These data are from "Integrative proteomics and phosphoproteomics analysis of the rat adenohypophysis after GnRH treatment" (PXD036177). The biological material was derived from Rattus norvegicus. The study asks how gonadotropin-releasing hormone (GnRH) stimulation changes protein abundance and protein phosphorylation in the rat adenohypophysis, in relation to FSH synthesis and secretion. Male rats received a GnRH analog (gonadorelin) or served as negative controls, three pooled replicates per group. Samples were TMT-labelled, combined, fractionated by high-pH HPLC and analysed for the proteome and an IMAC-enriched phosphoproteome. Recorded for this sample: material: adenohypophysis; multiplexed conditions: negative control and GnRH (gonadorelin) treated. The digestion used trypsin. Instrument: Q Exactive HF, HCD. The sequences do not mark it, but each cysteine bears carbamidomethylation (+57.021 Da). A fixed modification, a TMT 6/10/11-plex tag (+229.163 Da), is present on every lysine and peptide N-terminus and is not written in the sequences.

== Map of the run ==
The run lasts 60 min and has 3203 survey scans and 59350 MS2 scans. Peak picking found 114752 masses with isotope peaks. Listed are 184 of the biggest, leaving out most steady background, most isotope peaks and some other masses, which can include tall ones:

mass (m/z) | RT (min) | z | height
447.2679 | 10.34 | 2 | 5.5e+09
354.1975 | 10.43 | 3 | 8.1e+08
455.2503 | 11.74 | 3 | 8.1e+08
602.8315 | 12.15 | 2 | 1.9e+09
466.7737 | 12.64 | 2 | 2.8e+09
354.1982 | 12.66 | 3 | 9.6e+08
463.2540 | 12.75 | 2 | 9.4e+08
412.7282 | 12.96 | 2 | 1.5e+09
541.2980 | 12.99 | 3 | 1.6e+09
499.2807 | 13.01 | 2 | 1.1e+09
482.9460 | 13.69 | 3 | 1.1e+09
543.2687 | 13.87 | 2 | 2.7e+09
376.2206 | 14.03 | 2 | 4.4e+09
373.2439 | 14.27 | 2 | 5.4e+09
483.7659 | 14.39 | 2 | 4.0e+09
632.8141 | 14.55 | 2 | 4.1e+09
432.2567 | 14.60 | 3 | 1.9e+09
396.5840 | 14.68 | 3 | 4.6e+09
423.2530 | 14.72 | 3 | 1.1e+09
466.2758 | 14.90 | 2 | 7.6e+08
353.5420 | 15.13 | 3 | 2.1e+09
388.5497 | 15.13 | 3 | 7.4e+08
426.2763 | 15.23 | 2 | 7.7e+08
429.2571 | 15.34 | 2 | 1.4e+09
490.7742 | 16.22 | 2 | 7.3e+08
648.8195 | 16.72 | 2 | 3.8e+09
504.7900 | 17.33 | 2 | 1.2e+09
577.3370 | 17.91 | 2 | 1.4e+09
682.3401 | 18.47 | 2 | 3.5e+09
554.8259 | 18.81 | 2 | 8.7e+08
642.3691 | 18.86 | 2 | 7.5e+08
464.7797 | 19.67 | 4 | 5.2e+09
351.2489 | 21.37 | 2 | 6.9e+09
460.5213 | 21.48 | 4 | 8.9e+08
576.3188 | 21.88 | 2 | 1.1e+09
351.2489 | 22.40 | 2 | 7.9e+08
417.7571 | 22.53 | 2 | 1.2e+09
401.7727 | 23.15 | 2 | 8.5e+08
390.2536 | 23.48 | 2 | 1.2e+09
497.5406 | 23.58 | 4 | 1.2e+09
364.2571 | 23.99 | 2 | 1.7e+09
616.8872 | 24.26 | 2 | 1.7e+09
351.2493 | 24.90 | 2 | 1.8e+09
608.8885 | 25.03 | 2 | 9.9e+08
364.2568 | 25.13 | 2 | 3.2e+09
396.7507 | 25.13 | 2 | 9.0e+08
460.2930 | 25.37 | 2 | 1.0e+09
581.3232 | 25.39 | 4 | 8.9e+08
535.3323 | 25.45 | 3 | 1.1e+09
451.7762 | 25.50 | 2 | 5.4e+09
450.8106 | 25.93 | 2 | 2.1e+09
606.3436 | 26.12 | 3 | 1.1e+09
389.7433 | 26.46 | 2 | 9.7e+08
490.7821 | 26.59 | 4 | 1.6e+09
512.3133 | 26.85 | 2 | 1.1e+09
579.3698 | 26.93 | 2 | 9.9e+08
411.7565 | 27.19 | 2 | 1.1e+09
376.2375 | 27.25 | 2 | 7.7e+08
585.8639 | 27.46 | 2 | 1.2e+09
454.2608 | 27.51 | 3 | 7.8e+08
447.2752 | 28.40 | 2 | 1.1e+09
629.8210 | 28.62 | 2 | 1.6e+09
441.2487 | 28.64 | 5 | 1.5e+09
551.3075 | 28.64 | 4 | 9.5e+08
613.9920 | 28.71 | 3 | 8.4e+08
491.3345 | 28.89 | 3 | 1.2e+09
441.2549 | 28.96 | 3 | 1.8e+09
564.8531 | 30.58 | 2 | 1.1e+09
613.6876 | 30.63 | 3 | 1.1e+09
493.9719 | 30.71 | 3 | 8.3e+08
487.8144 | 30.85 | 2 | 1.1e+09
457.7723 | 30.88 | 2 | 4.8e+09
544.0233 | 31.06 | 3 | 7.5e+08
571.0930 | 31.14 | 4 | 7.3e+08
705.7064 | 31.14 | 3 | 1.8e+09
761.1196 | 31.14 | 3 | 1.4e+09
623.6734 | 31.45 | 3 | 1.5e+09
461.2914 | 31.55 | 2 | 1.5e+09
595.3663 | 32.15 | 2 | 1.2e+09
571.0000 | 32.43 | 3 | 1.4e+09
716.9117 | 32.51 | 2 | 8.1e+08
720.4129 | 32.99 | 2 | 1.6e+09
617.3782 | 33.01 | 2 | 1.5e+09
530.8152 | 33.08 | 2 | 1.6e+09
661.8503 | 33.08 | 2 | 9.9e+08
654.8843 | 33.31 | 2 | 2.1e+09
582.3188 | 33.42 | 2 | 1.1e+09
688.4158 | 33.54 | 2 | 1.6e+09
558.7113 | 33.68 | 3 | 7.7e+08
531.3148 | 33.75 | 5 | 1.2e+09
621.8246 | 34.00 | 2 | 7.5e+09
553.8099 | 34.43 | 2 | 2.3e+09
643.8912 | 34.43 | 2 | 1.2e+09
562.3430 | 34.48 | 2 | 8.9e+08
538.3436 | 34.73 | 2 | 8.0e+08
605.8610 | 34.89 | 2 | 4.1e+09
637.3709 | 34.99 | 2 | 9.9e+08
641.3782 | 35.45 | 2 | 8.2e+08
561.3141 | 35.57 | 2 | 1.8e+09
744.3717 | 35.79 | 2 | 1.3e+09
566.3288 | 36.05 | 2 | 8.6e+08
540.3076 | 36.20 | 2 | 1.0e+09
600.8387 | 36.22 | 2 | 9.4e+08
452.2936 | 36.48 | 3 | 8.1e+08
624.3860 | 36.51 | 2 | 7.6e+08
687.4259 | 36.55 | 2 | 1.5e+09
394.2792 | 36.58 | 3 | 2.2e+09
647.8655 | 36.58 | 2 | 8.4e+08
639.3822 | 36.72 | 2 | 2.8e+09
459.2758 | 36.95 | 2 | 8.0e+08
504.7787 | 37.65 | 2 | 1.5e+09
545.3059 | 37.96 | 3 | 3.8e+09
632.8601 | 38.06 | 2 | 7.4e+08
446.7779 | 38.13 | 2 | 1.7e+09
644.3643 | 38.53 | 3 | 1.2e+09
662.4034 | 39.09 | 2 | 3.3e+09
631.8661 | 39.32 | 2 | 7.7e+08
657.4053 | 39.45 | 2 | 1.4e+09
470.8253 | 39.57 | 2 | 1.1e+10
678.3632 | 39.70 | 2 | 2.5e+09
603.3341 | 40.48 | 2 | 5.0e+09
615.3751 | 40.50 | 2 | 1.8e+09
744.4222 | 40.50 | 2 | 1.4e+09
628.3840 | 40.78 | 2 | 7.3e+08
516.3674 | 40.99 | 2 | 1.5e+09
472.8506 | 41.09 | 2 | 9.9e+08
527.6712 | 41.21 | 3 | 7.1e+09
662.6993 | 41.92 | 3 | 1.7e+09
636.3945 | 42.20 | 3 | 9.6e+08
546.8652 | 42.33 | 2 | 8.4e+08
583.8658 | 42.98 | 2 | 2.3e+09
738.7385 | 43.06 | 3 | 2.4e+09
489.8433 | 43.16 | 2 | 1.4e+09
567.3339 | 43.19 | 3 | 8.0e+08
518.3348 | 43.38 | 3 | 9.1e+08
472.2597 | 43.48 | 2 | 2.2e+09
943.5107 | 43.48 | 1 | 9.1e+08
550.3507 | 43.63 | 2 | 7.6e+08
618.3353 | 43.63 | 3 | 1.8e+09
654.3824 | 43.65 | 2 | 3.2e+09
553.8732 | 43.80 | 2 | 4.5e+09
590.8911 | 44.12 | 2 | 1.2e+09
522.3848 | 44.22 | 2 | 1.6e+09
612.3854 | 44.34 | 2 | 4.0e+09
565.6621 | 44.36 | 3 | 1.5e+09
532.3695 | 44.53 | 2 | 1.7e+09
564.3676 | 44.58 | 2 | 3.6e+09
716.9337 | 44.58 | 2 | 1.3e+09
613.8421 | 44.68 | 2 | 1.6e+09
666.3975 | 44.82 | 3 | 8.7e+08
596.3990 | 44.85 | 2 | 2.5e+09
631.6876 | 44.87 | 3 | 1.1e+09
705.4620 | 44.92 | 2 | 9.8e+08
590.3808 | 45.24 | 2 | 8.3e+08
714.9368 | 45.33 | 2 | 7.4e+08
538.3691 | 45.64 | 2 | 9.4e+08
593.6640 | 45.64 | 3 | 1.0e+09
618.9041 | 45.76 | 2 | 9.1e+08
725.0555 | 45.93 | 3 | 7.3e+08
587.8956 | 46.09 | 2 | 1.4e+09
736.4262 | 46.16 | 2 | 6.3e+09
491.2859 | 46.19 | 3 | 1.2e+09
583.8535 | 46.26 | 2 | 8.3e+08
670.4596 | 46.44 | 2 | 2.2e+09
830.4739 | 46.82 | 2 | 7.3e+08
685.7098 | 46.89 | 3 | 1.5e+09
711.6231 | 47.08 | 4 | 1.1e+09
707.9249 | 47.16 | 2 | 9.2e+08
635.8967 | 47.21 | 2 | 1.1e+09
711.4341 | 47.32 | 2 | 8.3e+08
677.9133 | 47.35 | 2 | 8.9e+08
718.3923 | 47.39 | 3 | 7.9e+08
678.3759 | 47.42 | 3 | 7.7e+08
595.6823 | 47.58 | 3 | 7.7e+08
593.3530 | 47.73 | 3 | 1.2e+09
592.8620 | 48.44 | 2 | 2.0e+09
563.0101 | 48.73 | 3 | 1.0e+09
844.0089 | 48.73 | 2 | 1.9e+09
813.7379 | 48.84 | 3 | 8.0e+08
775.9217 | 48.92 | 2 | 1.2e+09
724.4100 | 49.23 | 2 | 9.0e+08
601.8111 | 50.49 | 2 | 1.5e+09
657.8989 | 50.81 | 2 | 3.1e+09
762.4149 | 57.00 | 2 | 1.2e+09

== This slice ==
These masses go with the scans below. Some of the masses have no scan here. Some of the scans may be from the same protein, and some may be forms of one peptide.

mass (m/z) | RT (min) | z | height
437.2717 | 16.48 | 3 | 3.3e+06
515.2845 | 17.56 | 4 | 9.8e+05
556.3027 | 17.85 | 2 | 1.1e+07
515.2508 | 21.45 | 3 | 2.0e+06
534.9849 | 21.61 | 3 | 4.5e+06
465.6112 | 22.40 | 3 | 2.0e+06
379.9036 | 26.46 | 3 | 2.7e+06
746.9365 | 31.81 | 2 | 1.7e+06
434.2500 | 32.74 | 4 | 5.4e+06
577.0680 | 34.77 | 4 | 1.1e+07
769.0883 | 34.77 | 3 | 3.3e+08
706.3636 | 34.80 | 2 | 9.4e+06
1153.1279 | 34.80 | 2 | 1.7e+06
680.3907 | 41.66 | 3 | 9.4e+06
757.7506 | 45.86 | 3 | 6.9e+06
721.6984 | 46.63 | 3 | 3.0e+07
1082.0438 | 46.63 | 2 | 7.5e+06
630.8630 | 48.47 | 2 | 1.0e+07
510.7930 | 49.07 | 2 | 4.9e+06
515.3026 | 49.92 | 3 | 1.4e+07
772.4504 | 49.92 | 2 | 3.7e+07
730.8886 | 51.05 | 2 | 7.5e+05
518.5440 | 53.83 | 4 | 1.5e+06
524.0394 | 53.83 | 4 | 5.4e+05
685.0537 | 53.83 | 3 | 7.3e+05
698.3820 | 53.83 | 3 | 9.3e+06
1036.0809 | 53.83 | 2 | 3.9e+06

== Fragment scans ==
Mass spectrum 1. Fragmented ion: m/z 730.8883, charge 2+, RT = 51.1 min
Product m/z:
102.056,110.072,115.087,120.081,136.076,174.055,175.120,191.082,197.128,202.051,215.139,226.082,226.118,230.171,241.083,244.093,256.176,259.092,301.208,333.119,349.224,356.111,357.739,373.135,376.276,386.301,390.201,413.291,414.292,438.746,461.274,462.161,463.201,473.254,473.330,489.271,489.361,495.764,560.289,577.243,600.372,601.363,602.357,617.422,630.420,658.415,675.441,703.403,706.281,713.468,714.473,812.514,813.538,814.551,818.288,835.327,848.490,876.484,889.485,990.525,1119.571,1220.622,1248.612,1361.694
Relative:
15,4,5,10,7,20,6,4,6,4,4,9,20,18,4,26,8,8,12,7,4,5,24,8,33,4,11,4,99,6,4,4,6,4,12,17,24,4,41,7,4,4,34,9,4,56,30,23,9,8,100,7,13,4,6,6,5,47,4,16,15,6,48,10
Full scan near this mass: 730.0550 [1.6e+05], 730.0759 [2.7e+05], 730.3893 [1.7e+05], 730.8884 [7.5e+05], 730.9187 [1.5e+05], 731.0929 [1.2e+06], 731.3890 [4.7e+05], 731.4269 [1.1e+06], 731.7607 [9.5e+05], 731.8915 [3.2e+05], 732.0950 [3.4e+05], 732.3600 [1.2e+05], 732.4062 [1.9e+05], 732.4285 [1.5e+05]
Putative peptide: none found

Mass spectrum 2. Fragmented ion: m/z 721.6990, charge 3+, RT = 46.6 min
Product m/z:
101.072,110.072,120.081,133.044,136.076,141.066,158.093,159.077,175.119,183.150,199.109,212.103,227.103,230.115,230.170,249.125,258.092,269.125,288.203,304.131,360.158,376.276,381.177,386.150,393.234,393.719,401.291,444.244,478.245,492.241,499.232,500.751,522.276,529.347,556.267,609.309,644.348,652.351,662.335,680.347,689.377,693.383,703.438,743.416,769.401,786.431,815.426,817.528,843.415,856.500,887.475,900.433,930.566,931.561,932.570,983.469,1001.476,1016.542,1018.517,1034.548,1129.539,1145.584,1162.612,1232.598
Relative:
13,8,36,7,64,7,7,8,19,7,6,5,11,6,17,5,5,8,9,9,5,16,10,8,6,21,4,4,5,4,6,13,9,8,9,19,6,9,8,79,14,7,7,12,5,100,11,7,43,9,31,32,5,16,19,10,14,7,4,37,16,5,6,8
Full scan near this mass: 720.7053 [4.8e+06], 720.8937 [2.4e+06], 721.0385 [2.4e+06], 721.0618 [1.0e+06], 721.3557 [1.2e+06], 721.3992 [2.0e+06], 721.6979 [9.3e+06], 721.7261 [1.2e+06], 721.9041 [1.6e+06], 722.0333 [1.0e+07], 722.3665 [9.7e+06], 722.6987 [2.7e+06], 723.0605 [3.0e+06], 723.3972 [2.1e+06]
Putative peptide: YESAYGTQFTPCQLLR, 99%
Ion assignments:
786.431,y6
680.347,b4
136.076,immonium Y
843.415,b5
1034.548,y8
120.081,immonium F
900.433,b6
887.475,y7
393.719,y6^2+
175.119,y1
609.309,b3
230.170,intact tag
1129.539,b8
689.377,y5
1001.476,b7
101.072,immonium Q
983.469,b7-H2O
288.203,y2
522.276,b2
652.351,a4
662.335,b4-H2O
529.347,y4
159.077,int. SA
386.150,int. PCQ
141.066,int. SA-H2O
1016.542,y8-H2O
158.093,y1-NH3
133.044,immonium C(cam)
1162.612,y9
393.234,b1
230.115,int. TQ
499.232,int. PCQL
199.109,int. TP
769.401,y6-NH3
212.103,int. TQ-H2O
258.092,int. PC
249.125,int. FT
1145.584,y9-NH3
444.244,y7^2+
401.291,y3

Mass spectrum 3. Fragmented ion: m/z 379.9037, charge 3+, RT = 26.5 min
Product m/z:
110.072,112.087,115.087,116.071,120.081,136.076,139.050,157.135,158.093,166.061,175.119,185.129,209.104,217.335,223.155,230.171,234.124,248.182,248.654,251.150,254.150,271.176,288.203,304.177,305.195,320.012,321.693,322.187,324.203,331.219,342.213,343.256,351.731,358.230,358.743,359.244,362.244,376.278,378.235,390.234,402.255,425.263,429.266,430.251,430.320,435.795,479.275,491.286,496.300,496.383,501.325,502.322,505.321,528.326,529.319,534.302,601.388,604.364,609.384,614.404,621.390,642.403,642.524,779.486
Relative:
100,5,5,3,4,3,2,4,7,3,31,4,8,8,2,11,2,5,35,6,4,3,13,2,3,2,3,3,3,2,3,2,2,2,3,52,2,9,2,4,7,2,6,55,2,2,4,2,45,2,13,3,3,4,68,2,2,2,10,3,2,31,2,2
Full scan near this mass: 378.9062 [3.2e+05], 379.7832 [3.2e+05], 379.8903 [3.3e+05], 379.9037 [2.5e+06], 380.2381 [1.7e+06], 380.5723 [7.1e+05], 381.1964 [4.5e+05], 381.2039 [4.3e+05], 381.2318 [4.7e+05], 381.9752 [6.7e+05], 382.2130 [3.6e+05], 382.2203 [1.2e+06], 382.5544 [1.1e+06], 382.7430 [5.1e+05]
Putative peptide: EAVLHALR, 99%
Ion assignments:
110.072,immonium H
529.319,b3
430.251,b2
359.244,y3
496.300,y4
248.654,y4^2+
642.403,b4
175.119,y1
501.325,a3
288.203,y2
230.171,intact tag
609.384,y5
209.104,int. HA
158.093,y1-NH3
402.255,a2
251.150,int. LH
112.087,immonium R-NH3
157.135,int. AL-CO
390.234,b5^2+
185.129,int. AL
479.275,y4-NH3
614.404,a4
322.187,int. LHA
342.213,y3-NH3
305.195,y5^2+
271.176,y2-NH3
779.486,y7
223.155,int. LH-CO
331.219,a1

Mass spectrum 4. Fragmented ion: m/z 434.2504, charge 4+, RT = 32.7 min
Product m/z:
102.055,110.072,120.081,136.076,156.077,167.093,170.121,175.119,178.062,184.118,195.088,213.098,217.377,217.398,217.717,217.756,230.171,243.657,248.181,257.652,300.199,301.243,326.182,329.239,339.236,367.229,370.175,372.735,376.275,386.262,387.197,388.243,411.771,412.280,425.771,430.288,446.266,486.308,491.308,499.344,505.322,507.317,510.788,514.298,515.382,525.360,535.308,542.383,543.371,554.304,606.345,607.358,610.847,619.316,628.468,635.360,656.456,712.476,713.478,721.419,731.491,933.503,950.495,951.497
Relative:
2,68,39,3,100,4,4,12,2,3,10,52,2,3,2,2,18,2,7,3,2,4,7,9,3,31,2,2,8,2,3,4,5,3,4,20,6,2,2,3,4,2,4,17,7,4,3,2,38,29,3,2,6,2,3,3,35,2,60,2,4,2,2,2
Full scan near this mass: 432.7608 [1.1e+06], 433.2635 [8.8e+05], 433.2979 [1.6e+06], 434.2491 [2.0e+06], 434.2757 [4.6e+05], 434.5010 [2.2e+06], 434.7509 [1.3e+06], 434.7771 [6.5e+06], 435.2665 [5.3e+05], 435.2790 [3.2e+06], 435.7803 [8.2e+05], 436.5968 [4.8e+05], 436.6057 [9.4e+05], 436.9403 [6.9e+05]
Putative peptide: HFLSEFKPDR, 99%
Ion assignments:
110.072,immonium H
120.081,immonium F
367.229,b1
554.304,y7^2+
230.171,intact tag
514.298,b2
175.119,y1
446.266,y5^2+
610.847,y8^2+
510.788,y6^2+
339.236,a1
184.118,b1^2+
257.652,b2^2+
387.197,y3
486.308,a2
102.055,immonium E
370.175,y3-NH3
372.735,y4^2+

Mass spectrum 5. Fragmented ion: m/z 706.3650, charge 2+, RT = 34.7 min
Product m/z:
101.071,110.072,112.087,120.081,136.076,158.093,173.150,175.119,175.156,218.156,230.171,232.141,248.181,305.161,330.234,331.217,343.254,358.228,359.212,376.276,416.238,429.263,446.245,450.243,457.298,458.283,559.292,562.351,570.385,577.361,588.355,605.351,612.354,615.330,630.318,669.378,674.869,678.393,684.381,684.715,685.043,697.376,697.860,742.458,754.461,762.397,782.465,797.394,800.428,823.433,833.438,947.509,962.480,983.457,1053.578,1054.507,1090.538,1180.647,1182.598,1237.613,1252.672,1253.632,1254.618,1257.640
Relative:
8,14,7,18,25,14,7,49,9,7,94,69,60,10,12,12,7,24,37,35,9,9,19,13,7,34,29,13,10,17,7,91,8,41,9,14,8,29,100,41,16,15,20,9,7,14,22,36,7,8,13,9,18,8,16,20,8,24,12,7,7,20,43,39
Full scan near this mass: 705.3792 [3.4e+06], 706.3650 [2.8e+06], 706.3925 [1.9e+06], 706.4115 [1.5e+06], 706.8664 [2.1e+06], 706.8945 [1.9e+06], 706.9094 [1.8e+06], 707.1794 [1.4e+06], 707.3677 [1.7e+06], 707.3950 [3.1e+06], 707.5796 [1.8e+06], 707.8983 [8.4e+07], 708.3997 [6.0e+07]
Putative peptide: QAADFAEQFR, 99%
Ion assignments:
230.171,intact tag
175.119,y1
615.330,b4
797.394,y6
358.228,b1
1054.507,y9
120.081,immonium F
962.480,b7
158.093,y1-NH3
762.397,b5
450.243,y3
833.438,b6
330.234,a1
305.161,y2-NH3
429.263,b2
983.457,y8
101.071,immonium Q
1090.538,b8
112.087,immonium R-NH3
1237.613,b9

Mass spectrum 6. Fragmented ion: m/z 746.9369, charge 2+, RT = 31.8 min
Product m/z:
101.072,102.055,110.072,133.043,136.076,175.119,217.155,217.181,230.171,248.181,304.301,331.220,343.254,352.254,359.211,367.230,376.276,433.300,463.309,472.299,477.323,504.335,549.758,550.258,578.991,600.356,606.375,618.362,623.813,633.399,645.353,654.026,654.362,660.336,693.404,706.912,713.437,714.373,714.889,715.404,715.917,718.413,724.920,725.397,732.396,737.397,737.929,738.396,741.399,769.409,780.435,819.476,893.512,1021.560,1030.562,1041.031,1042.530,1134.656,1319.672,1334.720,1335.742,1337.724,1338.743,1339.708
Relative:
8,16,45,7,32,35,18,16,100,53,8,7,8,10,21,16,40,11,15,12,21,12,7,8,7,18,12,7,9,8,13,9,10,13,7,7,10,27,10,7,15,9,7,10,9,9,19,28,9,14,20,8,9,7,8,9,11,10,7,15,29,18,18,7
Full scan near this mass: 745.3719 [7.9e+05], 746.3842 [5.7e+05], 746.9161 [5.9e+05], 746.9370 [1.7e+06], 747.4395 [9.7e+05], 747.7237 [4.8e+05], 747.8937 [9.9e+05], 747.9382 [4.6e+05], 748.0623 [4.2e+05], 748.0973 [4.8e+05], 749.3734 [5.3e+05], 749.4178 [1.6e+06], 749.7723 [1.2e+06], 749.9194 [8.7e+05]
Putative peptide: ELQLSTESK, 99%
Ion assignments:
230.171,intact tag
376.276,y1
359.211,b1
780.435,y5
737.929,precursor-H2O^2+
600.356,b3
102.055,immonium E
463.309,y2
472.299,b2
713.437,b4
1134.656,y8
893.512,y6
1030.562,b7
101.072,immonium Q
1021.560,y7
693.404,y4
331.220,a1

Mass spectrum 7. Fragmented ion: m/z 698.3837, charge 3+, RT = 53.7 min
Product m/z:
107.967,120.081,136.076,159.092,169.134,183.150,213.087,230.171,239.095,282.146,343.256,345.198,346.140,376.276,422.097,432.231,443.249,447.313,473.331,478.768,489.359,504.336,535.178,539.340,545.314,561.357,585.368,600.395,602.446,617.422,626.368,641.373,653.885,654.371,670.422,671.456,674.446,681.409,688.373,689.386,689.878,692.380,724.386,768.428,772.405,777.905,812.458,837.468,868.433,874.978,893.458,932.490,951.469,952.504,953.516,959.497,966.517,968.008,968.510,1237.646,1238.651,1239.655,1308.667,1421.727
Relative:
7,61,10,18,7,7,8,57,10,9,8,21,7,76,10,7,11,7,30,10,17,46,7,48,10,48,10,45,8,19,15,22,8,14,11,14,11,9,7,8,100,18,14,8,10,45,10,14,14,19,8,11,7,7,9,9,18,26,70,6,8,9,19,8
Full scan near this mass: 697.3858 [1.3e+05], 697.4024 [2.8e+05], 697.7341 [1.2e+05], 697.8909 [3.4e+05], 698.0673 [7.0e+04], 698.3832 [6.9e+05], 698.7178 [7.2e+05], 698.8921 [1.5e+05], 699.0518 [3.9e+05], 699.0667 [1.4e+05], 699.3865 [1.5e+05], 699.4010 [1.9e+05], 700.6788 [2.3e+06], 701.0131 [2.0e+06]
Putative peptide: DSIFSNLIGQLDYK with a sodium ion in place of a proton (+21.982 Da) (unlocalised), 90%
Ion assignments:
376.276,y1
120.081,immonium F
230.171,intact tag
539.340,y2
345.198,b1
874.978,y13^2+
692.380,b4
136.076,immonium Y
772.405,y4-NH3
545.314,b3
893.458,b6
432.231,b2

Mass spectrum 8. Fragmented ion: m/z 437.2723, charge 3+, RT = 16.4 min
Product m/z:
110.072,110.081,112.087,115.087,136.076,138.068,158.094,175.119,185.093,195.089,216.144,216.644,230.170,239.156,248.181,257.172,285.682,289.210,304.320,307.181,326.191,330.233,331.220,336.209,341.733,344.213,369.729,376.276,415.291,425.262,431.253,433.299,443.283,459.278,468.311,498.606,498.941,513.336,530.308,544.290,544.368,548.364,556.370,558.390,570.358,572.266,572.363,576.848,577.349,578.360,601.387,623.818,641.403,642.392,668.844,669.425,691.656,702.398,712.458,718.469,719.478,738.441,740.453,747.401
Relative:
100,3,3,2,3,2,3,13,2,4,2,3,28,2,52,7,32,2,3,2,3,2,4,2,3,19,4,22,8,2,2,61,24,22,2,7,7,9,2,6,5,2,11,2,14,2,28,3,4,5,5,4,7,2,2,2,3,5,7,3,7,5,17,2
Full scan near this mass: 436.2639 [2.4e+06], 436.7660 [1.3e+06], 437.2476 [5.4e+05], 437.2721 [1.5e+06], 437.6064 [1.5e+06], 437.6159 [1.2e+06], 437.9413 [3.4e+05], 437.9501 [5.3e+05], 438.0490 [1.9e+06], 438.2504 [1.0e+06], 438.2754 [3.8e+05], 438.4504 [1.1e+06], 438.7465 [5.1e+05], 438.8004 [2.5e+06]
Putative peptide: TQLPAHGK, 99%
Ion assignments:
110.072,immonium H
433.299,y2
285.682,y3^2+
572.363,b3
230.170,intact tag
376.276,y1
459.278,b2
740.453,b5
570.358,y3
415.291,y2-H2O
712.458,a5
641.403,y4
544.368,a3
738.441,y5
195.089,int. HG
331.220,b1
369.729,y5^2+

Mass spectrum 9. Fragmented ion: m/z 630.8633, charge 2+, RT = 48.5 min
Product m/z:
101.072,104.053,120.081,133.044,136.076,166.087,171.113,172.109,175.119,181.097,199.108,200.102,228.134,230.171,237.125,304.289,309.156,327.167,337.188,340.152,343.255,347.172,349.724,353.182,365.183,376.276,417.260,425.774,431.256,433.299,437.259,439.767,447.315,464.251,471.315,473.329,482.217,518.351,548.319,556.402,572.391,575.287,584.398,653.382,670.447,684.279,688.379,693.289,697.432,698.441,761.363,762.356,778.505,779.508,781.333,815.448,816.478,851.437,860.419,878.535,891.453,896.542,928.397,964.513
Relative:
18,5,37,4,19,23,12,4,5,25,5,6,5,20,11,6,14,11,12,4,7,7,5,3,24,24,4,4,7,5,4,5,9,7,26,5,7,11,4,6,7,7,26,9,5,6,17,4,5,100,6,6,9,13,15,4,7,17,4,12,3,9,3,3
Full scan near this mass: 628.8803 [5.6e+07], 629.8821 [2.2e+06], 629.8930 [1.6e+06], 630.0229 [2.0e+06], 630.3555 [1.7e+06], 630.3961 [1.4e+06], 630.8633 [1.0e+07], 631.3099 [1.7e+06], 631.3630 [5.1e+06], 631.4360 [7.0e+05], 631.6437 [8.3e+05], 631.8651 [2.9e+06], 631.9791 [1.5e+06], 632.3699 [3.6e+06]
Putative peptide: LQLNPTQAF, 99%
Ion assignments:
698.441,b4
120.081,immonium F
471.315,b2
584.398,b3
365.183,y3
166.087,y1
230.171,intact tag
101.072,immonium Q
309.156,int. PTQ-H2O
878.535,b6-H2O
327.167,int. PTQ
237.125,y2
896.542,b6
347.172,y3-H2O
343.255,b1
556.402,a3
670.447,a4

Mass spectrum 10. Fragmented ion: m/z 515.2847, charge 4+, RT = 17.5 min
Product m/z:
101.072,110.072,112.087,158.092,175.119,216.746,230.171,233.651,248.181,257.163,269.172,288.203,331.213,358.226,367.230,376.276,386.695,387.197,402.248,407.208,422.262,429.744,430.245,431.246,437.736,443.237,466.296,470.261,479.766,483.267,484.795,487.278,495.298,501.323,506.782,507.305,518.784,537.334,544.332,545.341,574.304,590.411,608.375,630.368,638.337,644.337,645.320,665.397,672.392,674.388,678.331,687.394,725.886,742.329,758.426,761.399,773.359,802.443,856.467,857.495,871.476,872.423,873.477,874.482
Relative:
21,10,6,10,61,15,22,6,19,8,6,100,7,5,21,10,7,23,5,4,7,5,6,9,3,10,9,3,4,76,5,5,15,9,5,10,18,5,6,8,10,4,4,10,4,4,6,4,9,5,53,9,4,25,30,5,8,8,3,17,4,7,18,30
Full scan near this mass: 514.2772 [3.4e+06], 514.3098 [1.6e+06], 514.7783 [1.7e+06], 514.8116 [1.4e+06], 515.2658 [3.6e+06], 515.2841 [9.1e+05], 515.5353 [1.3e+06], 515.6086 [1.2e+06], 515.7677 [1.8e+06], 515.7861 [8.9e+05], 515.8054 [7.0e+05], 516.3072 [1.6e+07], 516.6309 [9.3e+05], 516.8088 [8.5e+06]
Putative peptide: no peptide assigned

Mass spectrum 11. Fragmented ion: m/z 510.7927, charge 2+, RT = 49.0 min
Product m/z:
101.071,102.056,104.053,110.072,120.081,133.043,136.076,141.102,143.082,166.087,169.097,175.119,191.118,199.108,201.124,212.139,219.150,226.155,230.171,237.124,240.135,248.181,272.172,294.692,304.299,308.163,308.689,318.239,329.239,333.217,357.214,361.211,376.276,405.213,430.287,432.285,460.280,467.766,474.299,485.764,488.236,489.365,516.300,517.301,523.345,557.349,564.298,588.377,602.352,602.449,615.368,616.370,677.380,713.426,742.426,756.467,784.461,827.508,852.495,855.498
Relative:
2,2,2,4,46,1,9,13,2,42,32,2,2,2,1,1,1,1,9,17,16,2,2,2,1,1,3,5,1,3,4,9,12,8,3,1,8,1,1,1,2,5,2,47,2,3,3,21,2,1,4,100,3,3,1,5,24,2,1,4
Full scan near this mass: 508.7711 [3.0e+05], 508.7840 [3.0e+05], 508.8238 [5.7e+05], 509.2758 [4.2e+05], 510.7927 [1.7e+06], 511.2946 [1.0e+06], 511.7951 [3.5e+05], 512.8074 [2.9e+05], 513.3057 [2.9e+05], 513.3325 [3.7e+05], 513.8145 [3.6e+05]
Putative peptide: MVGVPAAF, 99%
Ion assignments:
616.370,b4
517.301,b3
120.081,immonium F
166.087,y1
169.097,int. PA
784.461,b6
588.377,a4
237.124,y2
240.135,int. PAA
141.102,int. PA-CO
230.171,intact tag
361.211,b1
460.280,b2
405.213,y4
756.467,a6
855.498,b7
713.426,b5
333.217,a1
104.053,immonium M
827.508,a7
143.082,int. AA
308.163,y3
432.285,a2

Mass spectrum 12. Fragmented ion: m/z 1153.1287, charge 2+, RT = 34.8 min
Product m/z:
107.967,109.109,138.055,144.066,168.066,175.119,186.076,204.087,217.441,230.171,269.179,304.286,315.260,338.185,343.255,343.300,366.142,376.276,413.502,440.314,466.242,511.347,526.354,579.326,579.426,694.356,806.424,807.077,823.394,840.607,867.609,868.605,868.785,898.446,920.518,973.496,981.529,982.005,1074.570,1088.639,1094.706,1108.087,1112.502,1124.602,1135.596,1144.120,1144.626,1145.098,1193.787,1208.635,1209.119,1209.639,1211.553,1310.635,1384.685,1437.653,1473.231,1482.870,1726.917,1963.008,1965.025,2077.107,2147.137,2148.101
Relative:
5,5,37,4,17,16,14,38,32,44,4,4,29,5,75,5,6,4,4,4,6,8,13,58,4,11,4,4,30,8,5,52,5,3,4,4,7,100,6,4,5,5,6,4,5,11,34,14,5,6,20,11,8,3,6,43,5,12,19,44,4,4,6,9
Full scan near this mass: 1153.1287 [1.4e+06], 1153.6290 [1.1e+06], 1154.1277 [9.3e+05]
Putative peptide: LPAKPEVSSDEDIQYR, 99%
Ion assignments:
982.005,y15^2+
343.255,b1
579.326,y4
868.605,b4
230.171,intact tag
1963.008,y15
1437.653,y12
1144.626,precursor-NH3^2+
823.394,y6
315.260,a1
1726.917,b12
175.119,y1
526.354,int. PAK
1482.870,b10
1144.120,precursor-H2O^2+
694.356,y5
511.347,b3
840.607,a4
1211.553,y10
1112.502,y9
466.242,y3
1193.787,b7
1094.706,b6
338.185,y2
920.518,b13^2+
440.314,b2
973.496,y15-NH3^2+

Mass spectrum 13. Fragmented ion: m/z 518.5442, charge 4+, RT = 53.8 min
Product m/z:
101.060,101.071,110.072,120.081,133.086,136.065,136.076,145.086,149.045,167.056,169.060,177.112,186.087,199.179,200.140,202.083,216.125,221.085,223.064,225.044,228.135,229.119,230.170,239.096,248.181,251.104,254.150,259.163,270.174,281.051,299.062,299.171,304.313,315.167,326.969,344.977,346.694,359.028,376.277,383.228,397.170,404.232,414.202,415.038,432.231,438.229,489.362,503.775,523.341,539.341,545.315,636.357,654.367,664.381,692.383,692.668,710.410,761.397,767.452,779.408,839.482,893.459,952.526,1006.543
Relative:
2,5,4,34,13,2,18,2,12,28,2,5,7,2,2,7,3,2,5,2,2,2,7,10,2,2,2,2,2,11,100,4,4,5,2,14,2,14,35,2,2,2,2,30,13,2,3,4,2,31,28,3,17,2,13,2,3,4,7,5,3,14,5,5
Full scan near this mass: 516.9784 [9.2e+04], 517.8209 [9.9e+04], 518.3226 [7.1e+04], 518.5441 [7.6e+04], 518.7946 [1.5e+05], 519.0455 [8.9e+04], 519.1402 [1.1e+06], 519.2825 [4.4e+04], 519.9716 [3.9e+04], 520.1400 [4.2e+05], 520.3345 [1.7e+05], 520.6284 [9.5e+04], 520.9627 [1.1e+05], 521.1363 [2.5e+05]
Relative to scan 7, this peptide measures about 21.98 Da lighter. Shared peaks include that scan's b2, b3, b4, b6, y1 and y2.
Putative peptide: DSIFSNLIGQLDYK, 99%
Ion assignments:
376.277,y1
120.081,immonium F
539.341,y2
545.315,b3
136.076,immonium Y
654.367,y3
893.459,b6
432.231,b2
692.383,b4
202.083,int. SN
767.452,y4
230.170,intact tag
186.087,int. GQ
1006.543,b7
952.526,y6
101.071,immonium Q
315.167,int. SNL
299.171,int. IGQ
636.357,y3-H2O
414.202,int. GQLD
229.119,int. LD
200.140,int. NL-CO
270.174,y2^2+
404.232,a2
228.135,int. NL

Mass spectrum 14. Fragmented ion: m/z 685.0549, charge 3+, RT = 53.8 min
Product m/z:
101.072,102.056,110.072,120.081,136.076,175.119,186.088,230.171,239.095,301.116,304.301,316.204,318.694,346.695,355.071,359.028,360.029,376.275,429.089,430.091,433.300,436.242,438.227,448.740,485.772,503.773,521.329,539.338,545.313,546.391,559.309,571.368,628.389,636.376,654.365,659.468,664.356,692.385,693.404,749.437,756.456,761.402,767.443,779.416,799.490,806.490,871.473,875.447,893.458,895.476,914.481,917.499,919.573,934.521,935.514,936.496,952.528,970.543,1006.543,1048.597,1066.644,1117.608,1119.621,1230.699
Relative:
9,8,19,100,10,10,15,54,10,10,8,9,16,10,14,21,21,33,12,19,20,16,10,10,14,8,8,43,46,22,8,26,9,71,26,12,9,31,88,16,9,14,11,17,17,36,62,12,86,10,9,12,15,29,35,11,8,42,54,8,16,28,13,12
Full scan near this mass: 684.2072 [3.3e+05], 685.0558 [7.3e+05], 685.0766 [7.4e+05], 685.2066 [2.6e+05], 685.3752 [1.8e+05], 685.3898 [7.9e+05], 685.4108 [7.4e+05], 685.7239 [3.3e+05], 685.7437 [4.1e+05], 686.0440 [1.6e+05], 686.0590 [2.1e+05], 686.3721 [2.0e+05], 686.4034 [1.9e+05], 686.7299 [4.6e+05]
Putative peptide: no peptide assigned

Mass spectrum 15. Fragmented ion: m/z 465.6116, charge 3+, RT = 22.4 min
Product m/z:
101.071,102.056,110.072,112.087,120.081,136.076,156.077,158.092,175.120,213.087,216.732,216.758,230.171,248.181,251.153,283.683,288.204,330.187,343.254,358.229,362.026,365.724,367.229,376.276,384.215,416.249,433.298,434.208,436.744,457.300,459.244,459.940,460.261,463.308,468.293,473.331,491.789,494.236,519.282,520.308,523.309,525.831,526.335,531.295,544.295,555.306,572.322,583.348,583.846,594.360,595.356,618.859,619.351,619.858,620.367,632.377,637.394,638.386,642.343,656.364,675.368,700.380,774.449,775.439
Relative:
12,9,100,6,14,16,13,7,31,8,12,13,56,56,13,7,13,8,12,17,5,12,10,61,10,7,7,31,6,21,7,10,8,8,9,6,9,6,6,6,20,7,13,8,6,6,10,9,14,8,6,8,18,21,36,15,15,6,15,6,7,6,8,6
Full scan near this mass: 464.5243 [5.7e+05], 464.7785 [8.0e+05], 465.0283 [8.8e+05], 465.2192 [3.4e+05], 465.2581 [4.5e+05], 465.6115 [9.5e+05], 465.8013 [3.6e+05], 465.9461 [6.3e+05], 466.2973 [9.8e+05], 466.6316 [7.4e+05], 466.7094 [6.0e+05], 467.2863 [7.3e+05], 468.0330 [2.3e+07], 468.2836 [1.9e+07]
Putative peptide: RDASVNFK, 70%
Ion assignments:
376.276,y1
230.171,intact tag
620.367,y3-NH3
637.394,y3
642.343,b4-NH3
120.081,immonium F
251.153,b2^2+
459.940,precursor-NH3^3+
330.187,b4^2+
112.087,immonium R-NH3
555.306,b3-NH3
436.744,b6^2+

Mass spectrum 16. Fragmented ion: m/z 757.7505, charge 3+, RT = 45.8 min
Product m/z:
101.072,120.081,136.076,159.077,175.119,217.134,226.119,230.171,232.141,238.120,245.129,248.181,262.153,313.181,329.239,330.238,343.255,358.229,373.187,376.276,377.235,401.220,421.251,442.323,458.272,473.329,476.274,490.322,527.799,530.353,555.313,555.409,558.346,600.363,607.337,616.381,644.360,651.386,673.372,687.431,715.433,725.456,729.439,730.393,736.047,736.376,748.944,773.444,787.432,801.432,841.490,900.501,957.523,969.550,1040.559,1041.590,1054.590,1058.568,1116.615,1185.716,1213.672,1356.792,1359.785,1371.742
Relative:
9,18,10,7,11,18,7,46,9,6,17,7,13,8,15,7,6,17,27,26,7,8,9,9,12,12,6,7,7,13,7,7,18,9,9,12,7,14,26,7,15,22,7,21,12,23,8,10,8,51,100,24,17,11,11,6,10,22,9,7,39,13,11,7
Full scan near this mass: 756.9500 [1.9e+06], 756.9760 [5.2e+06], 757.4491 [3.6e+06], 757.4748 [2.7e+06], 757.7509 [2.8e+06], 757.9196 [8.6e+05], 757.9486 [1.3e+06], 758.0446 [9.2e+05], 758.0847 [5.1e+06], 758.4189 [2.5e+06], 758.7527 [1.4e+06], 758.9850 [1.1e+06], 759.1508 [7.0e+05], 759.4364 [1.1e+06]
Putative peptide: AGTVN(deam)GAVGTPFQPQSALLGR, 99%
Ion assignments:
841.490,y8
801.432,b7
230.171,intact tag
1213.672,y11
373.187,int. PFQ
673.372,b5
900.501,b8
1058.568,b10
730.393,b6
120.081,immonium F
217.134,int. PF-CO
558.346,b4
957.523,b9
245.129,int. PF
358.229,b2
530.353,a4
616.381,y6
175.119,y1
969.550,y9
1040.559,b10-H2O
232.141,y2
607.337,y11^2+
421.251,y8^2+
1116.615,y10
101.072,immonium Q
1371.742,y13
330.238,a2
159.077,int. GT
226.119,int. QP
476.274,y9-H2O^2+

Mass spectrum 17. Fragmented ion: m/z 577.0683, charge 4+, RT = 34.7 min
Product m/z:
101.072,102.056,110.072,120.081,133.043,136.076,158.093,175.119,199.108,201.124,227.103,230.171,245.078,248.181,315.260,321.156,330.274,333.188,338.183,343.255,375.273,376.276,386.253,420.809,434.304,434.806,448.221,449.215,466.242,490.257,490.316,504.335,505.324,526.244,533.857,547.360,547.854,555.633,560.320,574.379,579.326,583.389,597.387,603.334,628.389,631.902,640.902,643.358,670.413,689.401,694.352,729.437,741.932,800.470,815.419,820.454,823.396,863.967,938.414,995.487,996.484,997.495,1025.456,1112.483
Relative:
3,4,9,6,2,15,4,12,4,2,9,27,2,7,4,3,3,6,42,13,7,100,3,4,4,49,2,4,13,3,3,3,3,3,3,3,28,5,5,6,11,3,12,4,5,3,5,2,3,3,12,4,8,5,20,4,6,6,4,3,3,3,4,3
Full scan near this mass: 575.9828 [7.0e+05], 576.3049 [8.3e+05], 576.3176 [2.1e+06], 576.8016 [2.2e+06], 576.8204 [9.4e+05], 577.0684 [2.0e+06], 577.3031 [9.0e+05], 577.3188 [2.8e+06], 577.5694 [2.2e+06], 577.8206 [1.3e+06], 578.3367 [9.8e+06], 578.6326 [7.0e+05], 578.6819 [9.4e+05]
The same neutral mass as scan 12, at another charge and at about the same time. The peaks in common include scan 12's b1, y1, y2, y3, y4, y5, y6 and y9.
Putative peptide: LPAKPEVSSDEDIQYR, 99%
Ion assignments:
434.806,b4^2+
338.183,y2
547.854,b6^2+
230.171,intact tag
136.076,immonium Y
343.255,b1
466.242,y3
175.119,y1
597.387,b7^2+
694.352,y5
579.326,y4
227.103,int. PE
741.932,b10^2+
863.967,b12^2+
823.396,y6
640.902,b8^2+
102.056,immonium E
199.108,int. PE-CO
938.414,y7
315.260,a1
449.215,y3-NH3
1025.456,y8
158.093,y1-NH3
101.072,immonium Q
631.902,b8-H2O^2+
1112.483,y9
321.156,y2-NH3
245.078,int. DE

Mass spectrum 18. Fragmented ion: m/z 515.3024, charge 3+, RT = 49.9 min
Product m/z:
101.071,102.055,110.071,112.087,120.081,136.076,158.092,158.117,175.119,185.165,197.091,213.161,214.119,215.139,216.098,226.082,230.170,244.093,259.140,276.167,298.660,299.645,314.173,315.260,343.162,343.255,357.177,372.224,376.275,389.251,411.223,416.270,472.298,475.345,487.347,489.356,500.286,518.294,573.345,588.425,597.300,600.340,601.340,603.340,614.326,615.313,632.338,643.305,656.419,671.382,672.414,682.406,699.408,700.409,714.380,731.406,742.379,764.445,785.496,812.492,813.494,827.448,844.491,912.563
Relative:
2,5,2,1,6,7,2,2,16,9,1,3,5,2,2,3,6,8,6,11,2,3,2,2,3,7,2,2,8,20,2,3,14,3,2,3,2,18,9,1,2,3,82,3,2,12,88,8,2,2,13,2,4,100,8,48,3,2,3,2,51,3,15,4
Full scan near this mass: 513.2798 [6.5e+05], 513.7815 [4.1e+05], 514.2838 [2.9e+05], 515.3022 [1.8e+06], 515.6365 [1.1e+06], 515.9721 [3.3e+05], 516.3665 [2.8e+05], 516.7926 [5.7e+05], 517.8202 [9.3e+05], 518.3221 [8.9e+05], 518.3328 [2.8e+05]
Putative peptide: LEEVLVNELTR, 99%
Ion assignments:
700.409,b4
632.338,y5
601.340,b3
813.494,b5
731.406,y6
389.251,y3
518.294,y4
175.119,y1
844.491,y7
472.298,b2
672.414,a4
615.313,y5-NH3
276.167,y2
185.165,int. VL-CO
573.345,a3
244.093,int. NE
714.380,y6-NH3
343.255,b1
230.170,intact tag
259.140,y2-NH3
102.055,immonium E
214.119,int. VN
912.563,b6
785.496,a5
343.162,int. VNE
213.161,int. VL
226.082,int. NE-H2O
357.177,int. NEL
500.286,y4-H2O
372.224,y3-NH3
158.092,y1-NH3
315.260,a1
682.406,b4-H2O
216.098,int. NE-CO
614.326,y5-H2O
215.139,int. LT
112.087,immonium R-NH3

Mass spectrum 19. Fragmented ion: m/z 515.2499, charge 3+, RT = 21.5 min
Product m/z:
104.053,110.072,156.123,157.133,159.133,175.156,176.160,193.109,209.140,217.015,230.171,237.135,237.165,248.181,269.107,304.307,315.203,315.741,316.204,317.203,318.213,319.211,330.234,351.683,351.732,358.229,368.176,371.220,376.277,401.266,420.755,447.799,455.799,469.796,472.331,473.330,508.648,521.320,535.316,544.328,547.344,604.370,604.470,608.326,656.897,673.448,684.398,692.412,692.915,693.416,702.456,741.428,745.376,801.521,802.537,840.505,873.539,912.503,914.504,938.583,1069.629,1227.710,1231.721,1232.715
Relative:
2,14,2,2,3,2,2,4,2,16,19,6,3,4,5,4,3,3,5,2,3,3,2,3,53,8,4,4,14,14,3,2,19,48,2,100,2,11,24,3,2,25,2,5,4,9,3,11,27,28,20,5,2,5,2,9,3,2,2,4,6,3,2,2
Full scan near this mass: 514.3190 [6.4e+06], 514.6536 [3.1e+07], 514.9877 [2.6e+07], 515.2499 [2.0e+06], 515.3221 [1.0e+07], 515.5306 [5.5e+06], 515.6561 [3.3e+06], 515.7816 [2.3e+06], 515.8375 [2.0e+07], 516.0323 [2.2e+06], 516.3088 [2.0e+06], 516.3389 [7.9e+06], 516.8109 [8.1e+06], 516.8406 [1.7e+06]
Putative peptide: no reliable match
Seems to contain ions of: KDVHMPK, charge 3, m/z 514.65; its peaks: y1 376.277, y2 473.330, y3 604.370, b2 702.456, y4 741.428, b3 801.521, b4 938.583, b5 1069.629

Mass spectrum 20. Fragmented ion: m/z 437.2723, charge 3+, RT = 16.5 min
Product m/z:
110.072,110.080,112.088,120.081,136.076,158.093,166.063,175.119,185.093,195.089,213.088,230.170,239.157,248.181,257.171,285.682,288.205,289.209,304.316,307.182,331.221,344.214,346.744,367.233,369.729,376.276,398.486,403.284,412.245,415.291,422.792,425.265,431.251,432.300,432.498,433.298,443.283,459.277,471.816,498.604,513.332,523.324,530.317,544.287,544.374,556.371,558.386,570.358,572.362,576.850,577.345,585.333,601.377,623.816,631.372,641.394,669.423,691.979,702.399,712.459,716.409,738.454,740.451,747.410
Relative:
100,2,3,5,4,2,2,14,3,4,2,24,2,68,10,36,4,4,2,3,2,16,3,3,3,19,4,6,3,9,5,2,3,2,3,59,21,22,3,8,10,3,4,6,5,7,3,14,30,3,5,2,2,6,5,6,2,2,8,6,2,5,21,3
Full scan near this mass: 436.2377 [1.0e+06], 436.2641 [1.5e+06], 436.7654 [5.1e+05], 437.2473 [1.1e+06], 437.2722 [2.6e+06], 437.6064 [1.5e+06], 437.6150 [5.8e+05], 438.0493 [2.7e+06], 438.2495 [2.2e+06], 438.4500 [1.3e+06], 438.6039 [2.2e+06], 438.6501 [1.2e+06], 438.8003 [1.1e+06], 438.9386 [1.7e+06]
Same precursor as scan 8 and at about the same time. Recurring here: that scan's b5, y1, y2, y3, y3^2+, y4, y5 and y5^2+.
Putative peptide: TQLPAHGK, 99%
Ion assignments:
110.072,immonium H
433.298,y2
285.682,y3^2+
572.362,b3
230.170,intact tag
459.277,b2
740.451,b5
376.276,y1
570.358,y3
415.291,y2-H2O
641.394,y4
712.459,a5
738.454,y5
544.374,a3
195.089,int. HG
369.729,y5^2+
331.221,b1
669.423,b4

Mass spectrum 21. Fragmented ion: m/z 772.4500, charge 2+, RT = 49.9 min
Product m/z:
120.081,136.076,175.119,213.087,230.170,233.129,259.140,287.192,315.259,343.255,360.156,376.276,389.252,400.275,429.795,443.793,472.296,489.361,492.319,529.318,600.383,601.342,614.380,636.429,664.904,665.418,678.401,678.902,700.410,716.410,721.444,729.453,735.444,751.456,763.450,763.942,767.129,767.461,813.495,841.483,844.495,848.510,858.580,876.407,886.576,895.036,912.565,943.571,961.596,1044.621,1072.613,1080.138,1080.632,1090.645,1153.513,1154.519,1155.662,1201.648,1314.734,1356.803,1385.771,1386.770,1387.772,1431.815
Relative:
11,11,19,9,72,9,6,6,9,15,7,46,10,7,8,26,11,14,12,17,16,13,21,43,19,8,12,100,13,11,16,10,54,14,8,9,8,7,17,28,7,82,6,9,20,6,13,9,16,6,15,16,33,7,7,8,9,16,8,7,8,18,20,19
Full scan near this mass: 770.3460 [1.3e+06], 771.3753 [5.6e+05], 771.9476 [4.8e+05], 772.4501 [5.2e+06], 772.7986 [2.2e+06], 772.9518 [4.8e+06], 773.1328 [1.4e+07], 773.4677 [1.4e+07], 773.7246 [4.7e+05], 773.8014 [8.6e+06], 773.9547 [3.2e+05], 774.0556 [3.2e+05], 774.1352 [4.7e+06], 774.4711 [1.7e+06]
The same neutral mass as scan 18, in a different charge state and at about the same time. Recurring here: scan 18's b2, b3, b4, b5, b6, y1, y3 and y7.
Putative peptide: LEEVLVNELTR, 99%
Ion assignments:
230.170,intact tag
175.119,y1
813.495,b5
1201.648,y10
343.255,b1
1072.613,y9
912.565,b6
700.410,b4
601.342,b3
472.296,b2
389.252,y3
1155.662,b8
315.259,a1
763.942,precursor-NH3^2+
943.571,y8
763.450,precursor-H2O^2+
844.495,y7
259.140,y2-NH3
Further peaks fit a co-eluting peptide: GIEKPPFELPDFIK, charge 3, m/z 773.13; its peaks: y1 376.276, b2 400.275, y2 489.361, b3 529.318, y3 636.429, y4 751.456, y5 848.510, b4 886.576, y6 961.596, y7 1090.645, b8 1356.803, y10 1431.815

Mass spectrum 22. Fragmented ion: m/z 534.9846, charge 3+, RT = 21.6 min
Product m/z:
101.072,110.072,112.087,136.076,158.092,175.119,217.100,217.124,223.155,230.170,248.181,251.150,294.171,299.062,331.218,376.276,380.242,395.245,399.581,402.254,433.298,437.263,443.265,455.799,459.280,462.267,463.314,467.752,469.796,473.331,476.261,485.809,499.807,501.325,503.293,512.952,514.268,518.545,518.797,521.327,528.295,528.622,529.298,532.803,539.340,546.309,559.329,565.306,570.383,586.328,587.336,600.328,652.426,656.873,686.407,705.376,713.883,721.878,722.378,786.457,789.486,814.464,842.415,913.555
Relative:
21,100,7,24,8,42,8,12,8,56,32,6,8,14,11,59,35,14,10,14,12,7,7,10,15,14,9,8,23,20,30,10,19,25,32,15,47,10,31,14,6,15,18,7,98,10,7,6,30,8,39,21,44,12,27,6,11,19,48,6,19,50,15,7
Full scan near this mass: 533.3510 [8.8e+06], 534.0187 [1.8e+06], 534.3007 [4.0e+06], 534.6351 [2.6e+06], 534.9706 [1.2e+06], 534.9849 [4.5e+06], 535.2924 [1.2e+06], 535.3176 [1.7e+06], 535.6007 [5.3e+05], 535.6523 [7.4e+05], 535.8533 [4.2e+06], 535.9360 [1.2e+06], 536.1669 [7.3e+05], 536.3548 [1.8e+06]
Putative peptide: TQQVQHIYK, 99%
Ion assignments:
110.072,immonium H
539.340,y2
376.276,y1
230.170,intact tag
814.464,b5
652.426,y3
587.336,b3
476.261,b6^2+
686.407,b4
136.076,immonium Y
101.072,immonium Q
789.486,y4
459.280,b2
521.327,y2-H2O
395.245,y4^2+
331.218,b1
223.155,int. HI-CO
467.752,b6-NH3^2+
532.803,b7^2+
251.150,int. HI

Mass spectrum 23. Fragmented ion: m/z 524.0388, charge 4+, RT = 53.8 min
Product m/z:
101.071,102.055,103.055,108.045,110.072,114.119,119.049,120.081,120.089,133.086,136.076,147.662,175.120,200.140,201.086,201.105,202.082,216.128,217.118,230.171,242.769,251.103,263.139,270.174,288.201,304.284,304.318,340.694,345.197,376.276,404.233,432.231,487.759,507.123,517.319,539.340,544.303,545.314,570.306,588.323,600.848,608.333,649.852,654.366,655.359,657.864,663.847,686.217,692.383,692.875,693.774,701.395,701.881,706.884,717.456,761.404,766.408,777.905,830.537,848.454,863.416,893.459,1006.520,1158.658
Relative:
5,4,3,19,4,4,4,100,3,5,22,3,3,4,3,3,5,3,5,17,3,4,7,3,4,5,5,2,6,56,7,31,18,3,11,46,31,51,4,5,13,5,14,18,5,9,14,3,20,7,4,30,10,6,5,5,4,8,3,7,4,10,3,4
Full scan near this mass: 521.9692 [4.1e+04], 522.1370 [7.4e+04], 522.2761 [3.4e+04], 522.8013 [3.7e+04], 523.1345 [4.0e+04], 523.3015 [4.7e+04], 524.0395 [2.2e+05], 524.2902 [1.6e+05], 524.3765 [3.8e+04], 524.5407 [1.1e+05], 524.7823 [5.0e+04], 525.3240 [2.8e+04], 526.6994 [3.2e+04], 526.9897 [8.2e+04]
The same neutral mass as scan 7, at another charge and at about the same time. The peaks in common include that scan's b1, b2, b3, b4, b6, y1 and y2.
Putative peptide: DSIFSNLIGQLDYK with a sodium ion in place of a proton (+21.982 Da); the site is not settled, 90%
Ion assignments:
120.081,immonium F
376.276,y1
545.314,b3
539.340,y2
432.231,b2
544.303,y7^2+
136.076,immonium Y
692.383,b4
487.759,y6^2+
230.171,intact tag
600.848,y8^2+
517.319,a3
893.459,b6
657.864,y9^2+
692.875,y10-NH3^2+
404.233,a2
345.197,b1
761.404,b5-H2O
202.082,int. SN
101.071,immonium Q
251.103,int. LD(na)
766.408,y11-NH3^2+
270.174,y2^2+

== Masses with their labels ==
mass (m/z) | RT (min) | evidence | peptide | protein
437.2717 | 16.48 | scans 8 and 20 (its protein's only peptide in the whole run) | TQLPAHGK | Frem1 (rests on one peptide)
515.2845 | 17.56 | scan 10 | unlabelled | -
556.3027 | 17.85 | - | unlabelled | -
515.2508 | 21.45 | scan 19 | unlabelled | -
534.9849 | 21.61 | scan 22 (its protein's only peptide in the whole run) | TQQVQHIYK | Itgal (rests on one peptide)
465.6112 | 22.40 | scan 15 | RDASVNFK (uncertain) | Ints1, if the peptide is right
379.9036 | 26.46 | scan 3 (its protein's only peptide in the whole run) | EAVLHALR | Mettl17 (rests on one peptide)
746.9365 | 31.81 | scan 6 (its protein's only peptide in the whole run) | ELQLSTESK | Pibf1 (rests on one peptide)
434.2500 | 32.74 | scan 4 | HFLSEFKPDR | Arhgap36
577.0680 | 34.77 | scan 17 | LPAKPEVSSDEDIQYR | Hadha
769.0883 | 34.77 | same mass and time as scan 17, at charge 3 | LPAKPEVSSDEDIQYR | Hadha
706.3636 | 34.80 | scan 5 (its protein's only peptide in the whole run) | QAADFAEQFR | Cdkn2aipnl (rests on one peptide)
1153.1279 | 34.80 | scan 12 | LPAKPEVSSDEDIQYR | Hadha
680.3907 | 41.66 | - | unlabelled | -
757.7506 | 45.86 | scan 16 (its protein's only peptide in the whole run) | AGTVN(deam)GAVGTPFQPQSALLGR | Mta3 (rests on one peptide)
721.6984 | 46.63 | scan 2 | YESAYGTQFTPCQLLR | Hadha
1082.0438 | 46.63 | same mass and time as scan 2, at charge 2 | YESAYGTQFTPCQLLR | Hadha
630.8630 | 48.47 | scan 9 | LQLNPTQAF | Map1lc3a
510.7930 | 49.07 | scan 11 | MVGVPAAF | Hadha
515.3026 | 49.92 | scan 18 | LEEVLVNELTR | Arhgap36
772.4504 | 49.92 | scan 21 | LEEVLVNELTR | Arhgap36
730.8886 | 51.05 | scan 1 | unlabelled | -
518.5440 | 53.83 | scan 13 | DSIFSNLIGQLDYK | Hadha
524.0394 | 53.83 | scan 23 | DSIFSNLIGQLDYK with a sodium ion in place of a proton (+21.982 Da); the site is not settled | Hadha
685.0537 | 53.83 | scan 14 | unlabelled | -
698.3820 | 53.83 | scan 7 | DSIFSNLIGQLDYK, carrying a sodium ion in place of a proton (+21.982 Da) at an undetermined site | Hadha
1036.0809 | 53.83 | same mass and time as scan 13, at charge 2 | DSIFSNLIGQLDYK | Hadha

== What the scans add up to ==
- Scans 2, 7, 11, 12, 13, 17 and 23: 4 peptides of Trifunctional enzyme subunit alpha, mitochondrial (Hadha, Q64428). These scans cover residues 191-198, 423-436, 661-676 and 736-751 of its 763 residues.
- Scans 4, 18 and 21: 2 peptides of Rho GTPase activating protein 36 (Arhgap36, A0A1W2Q6M1). These scans cover residues 122-131 and 164-174 of its 646 residues.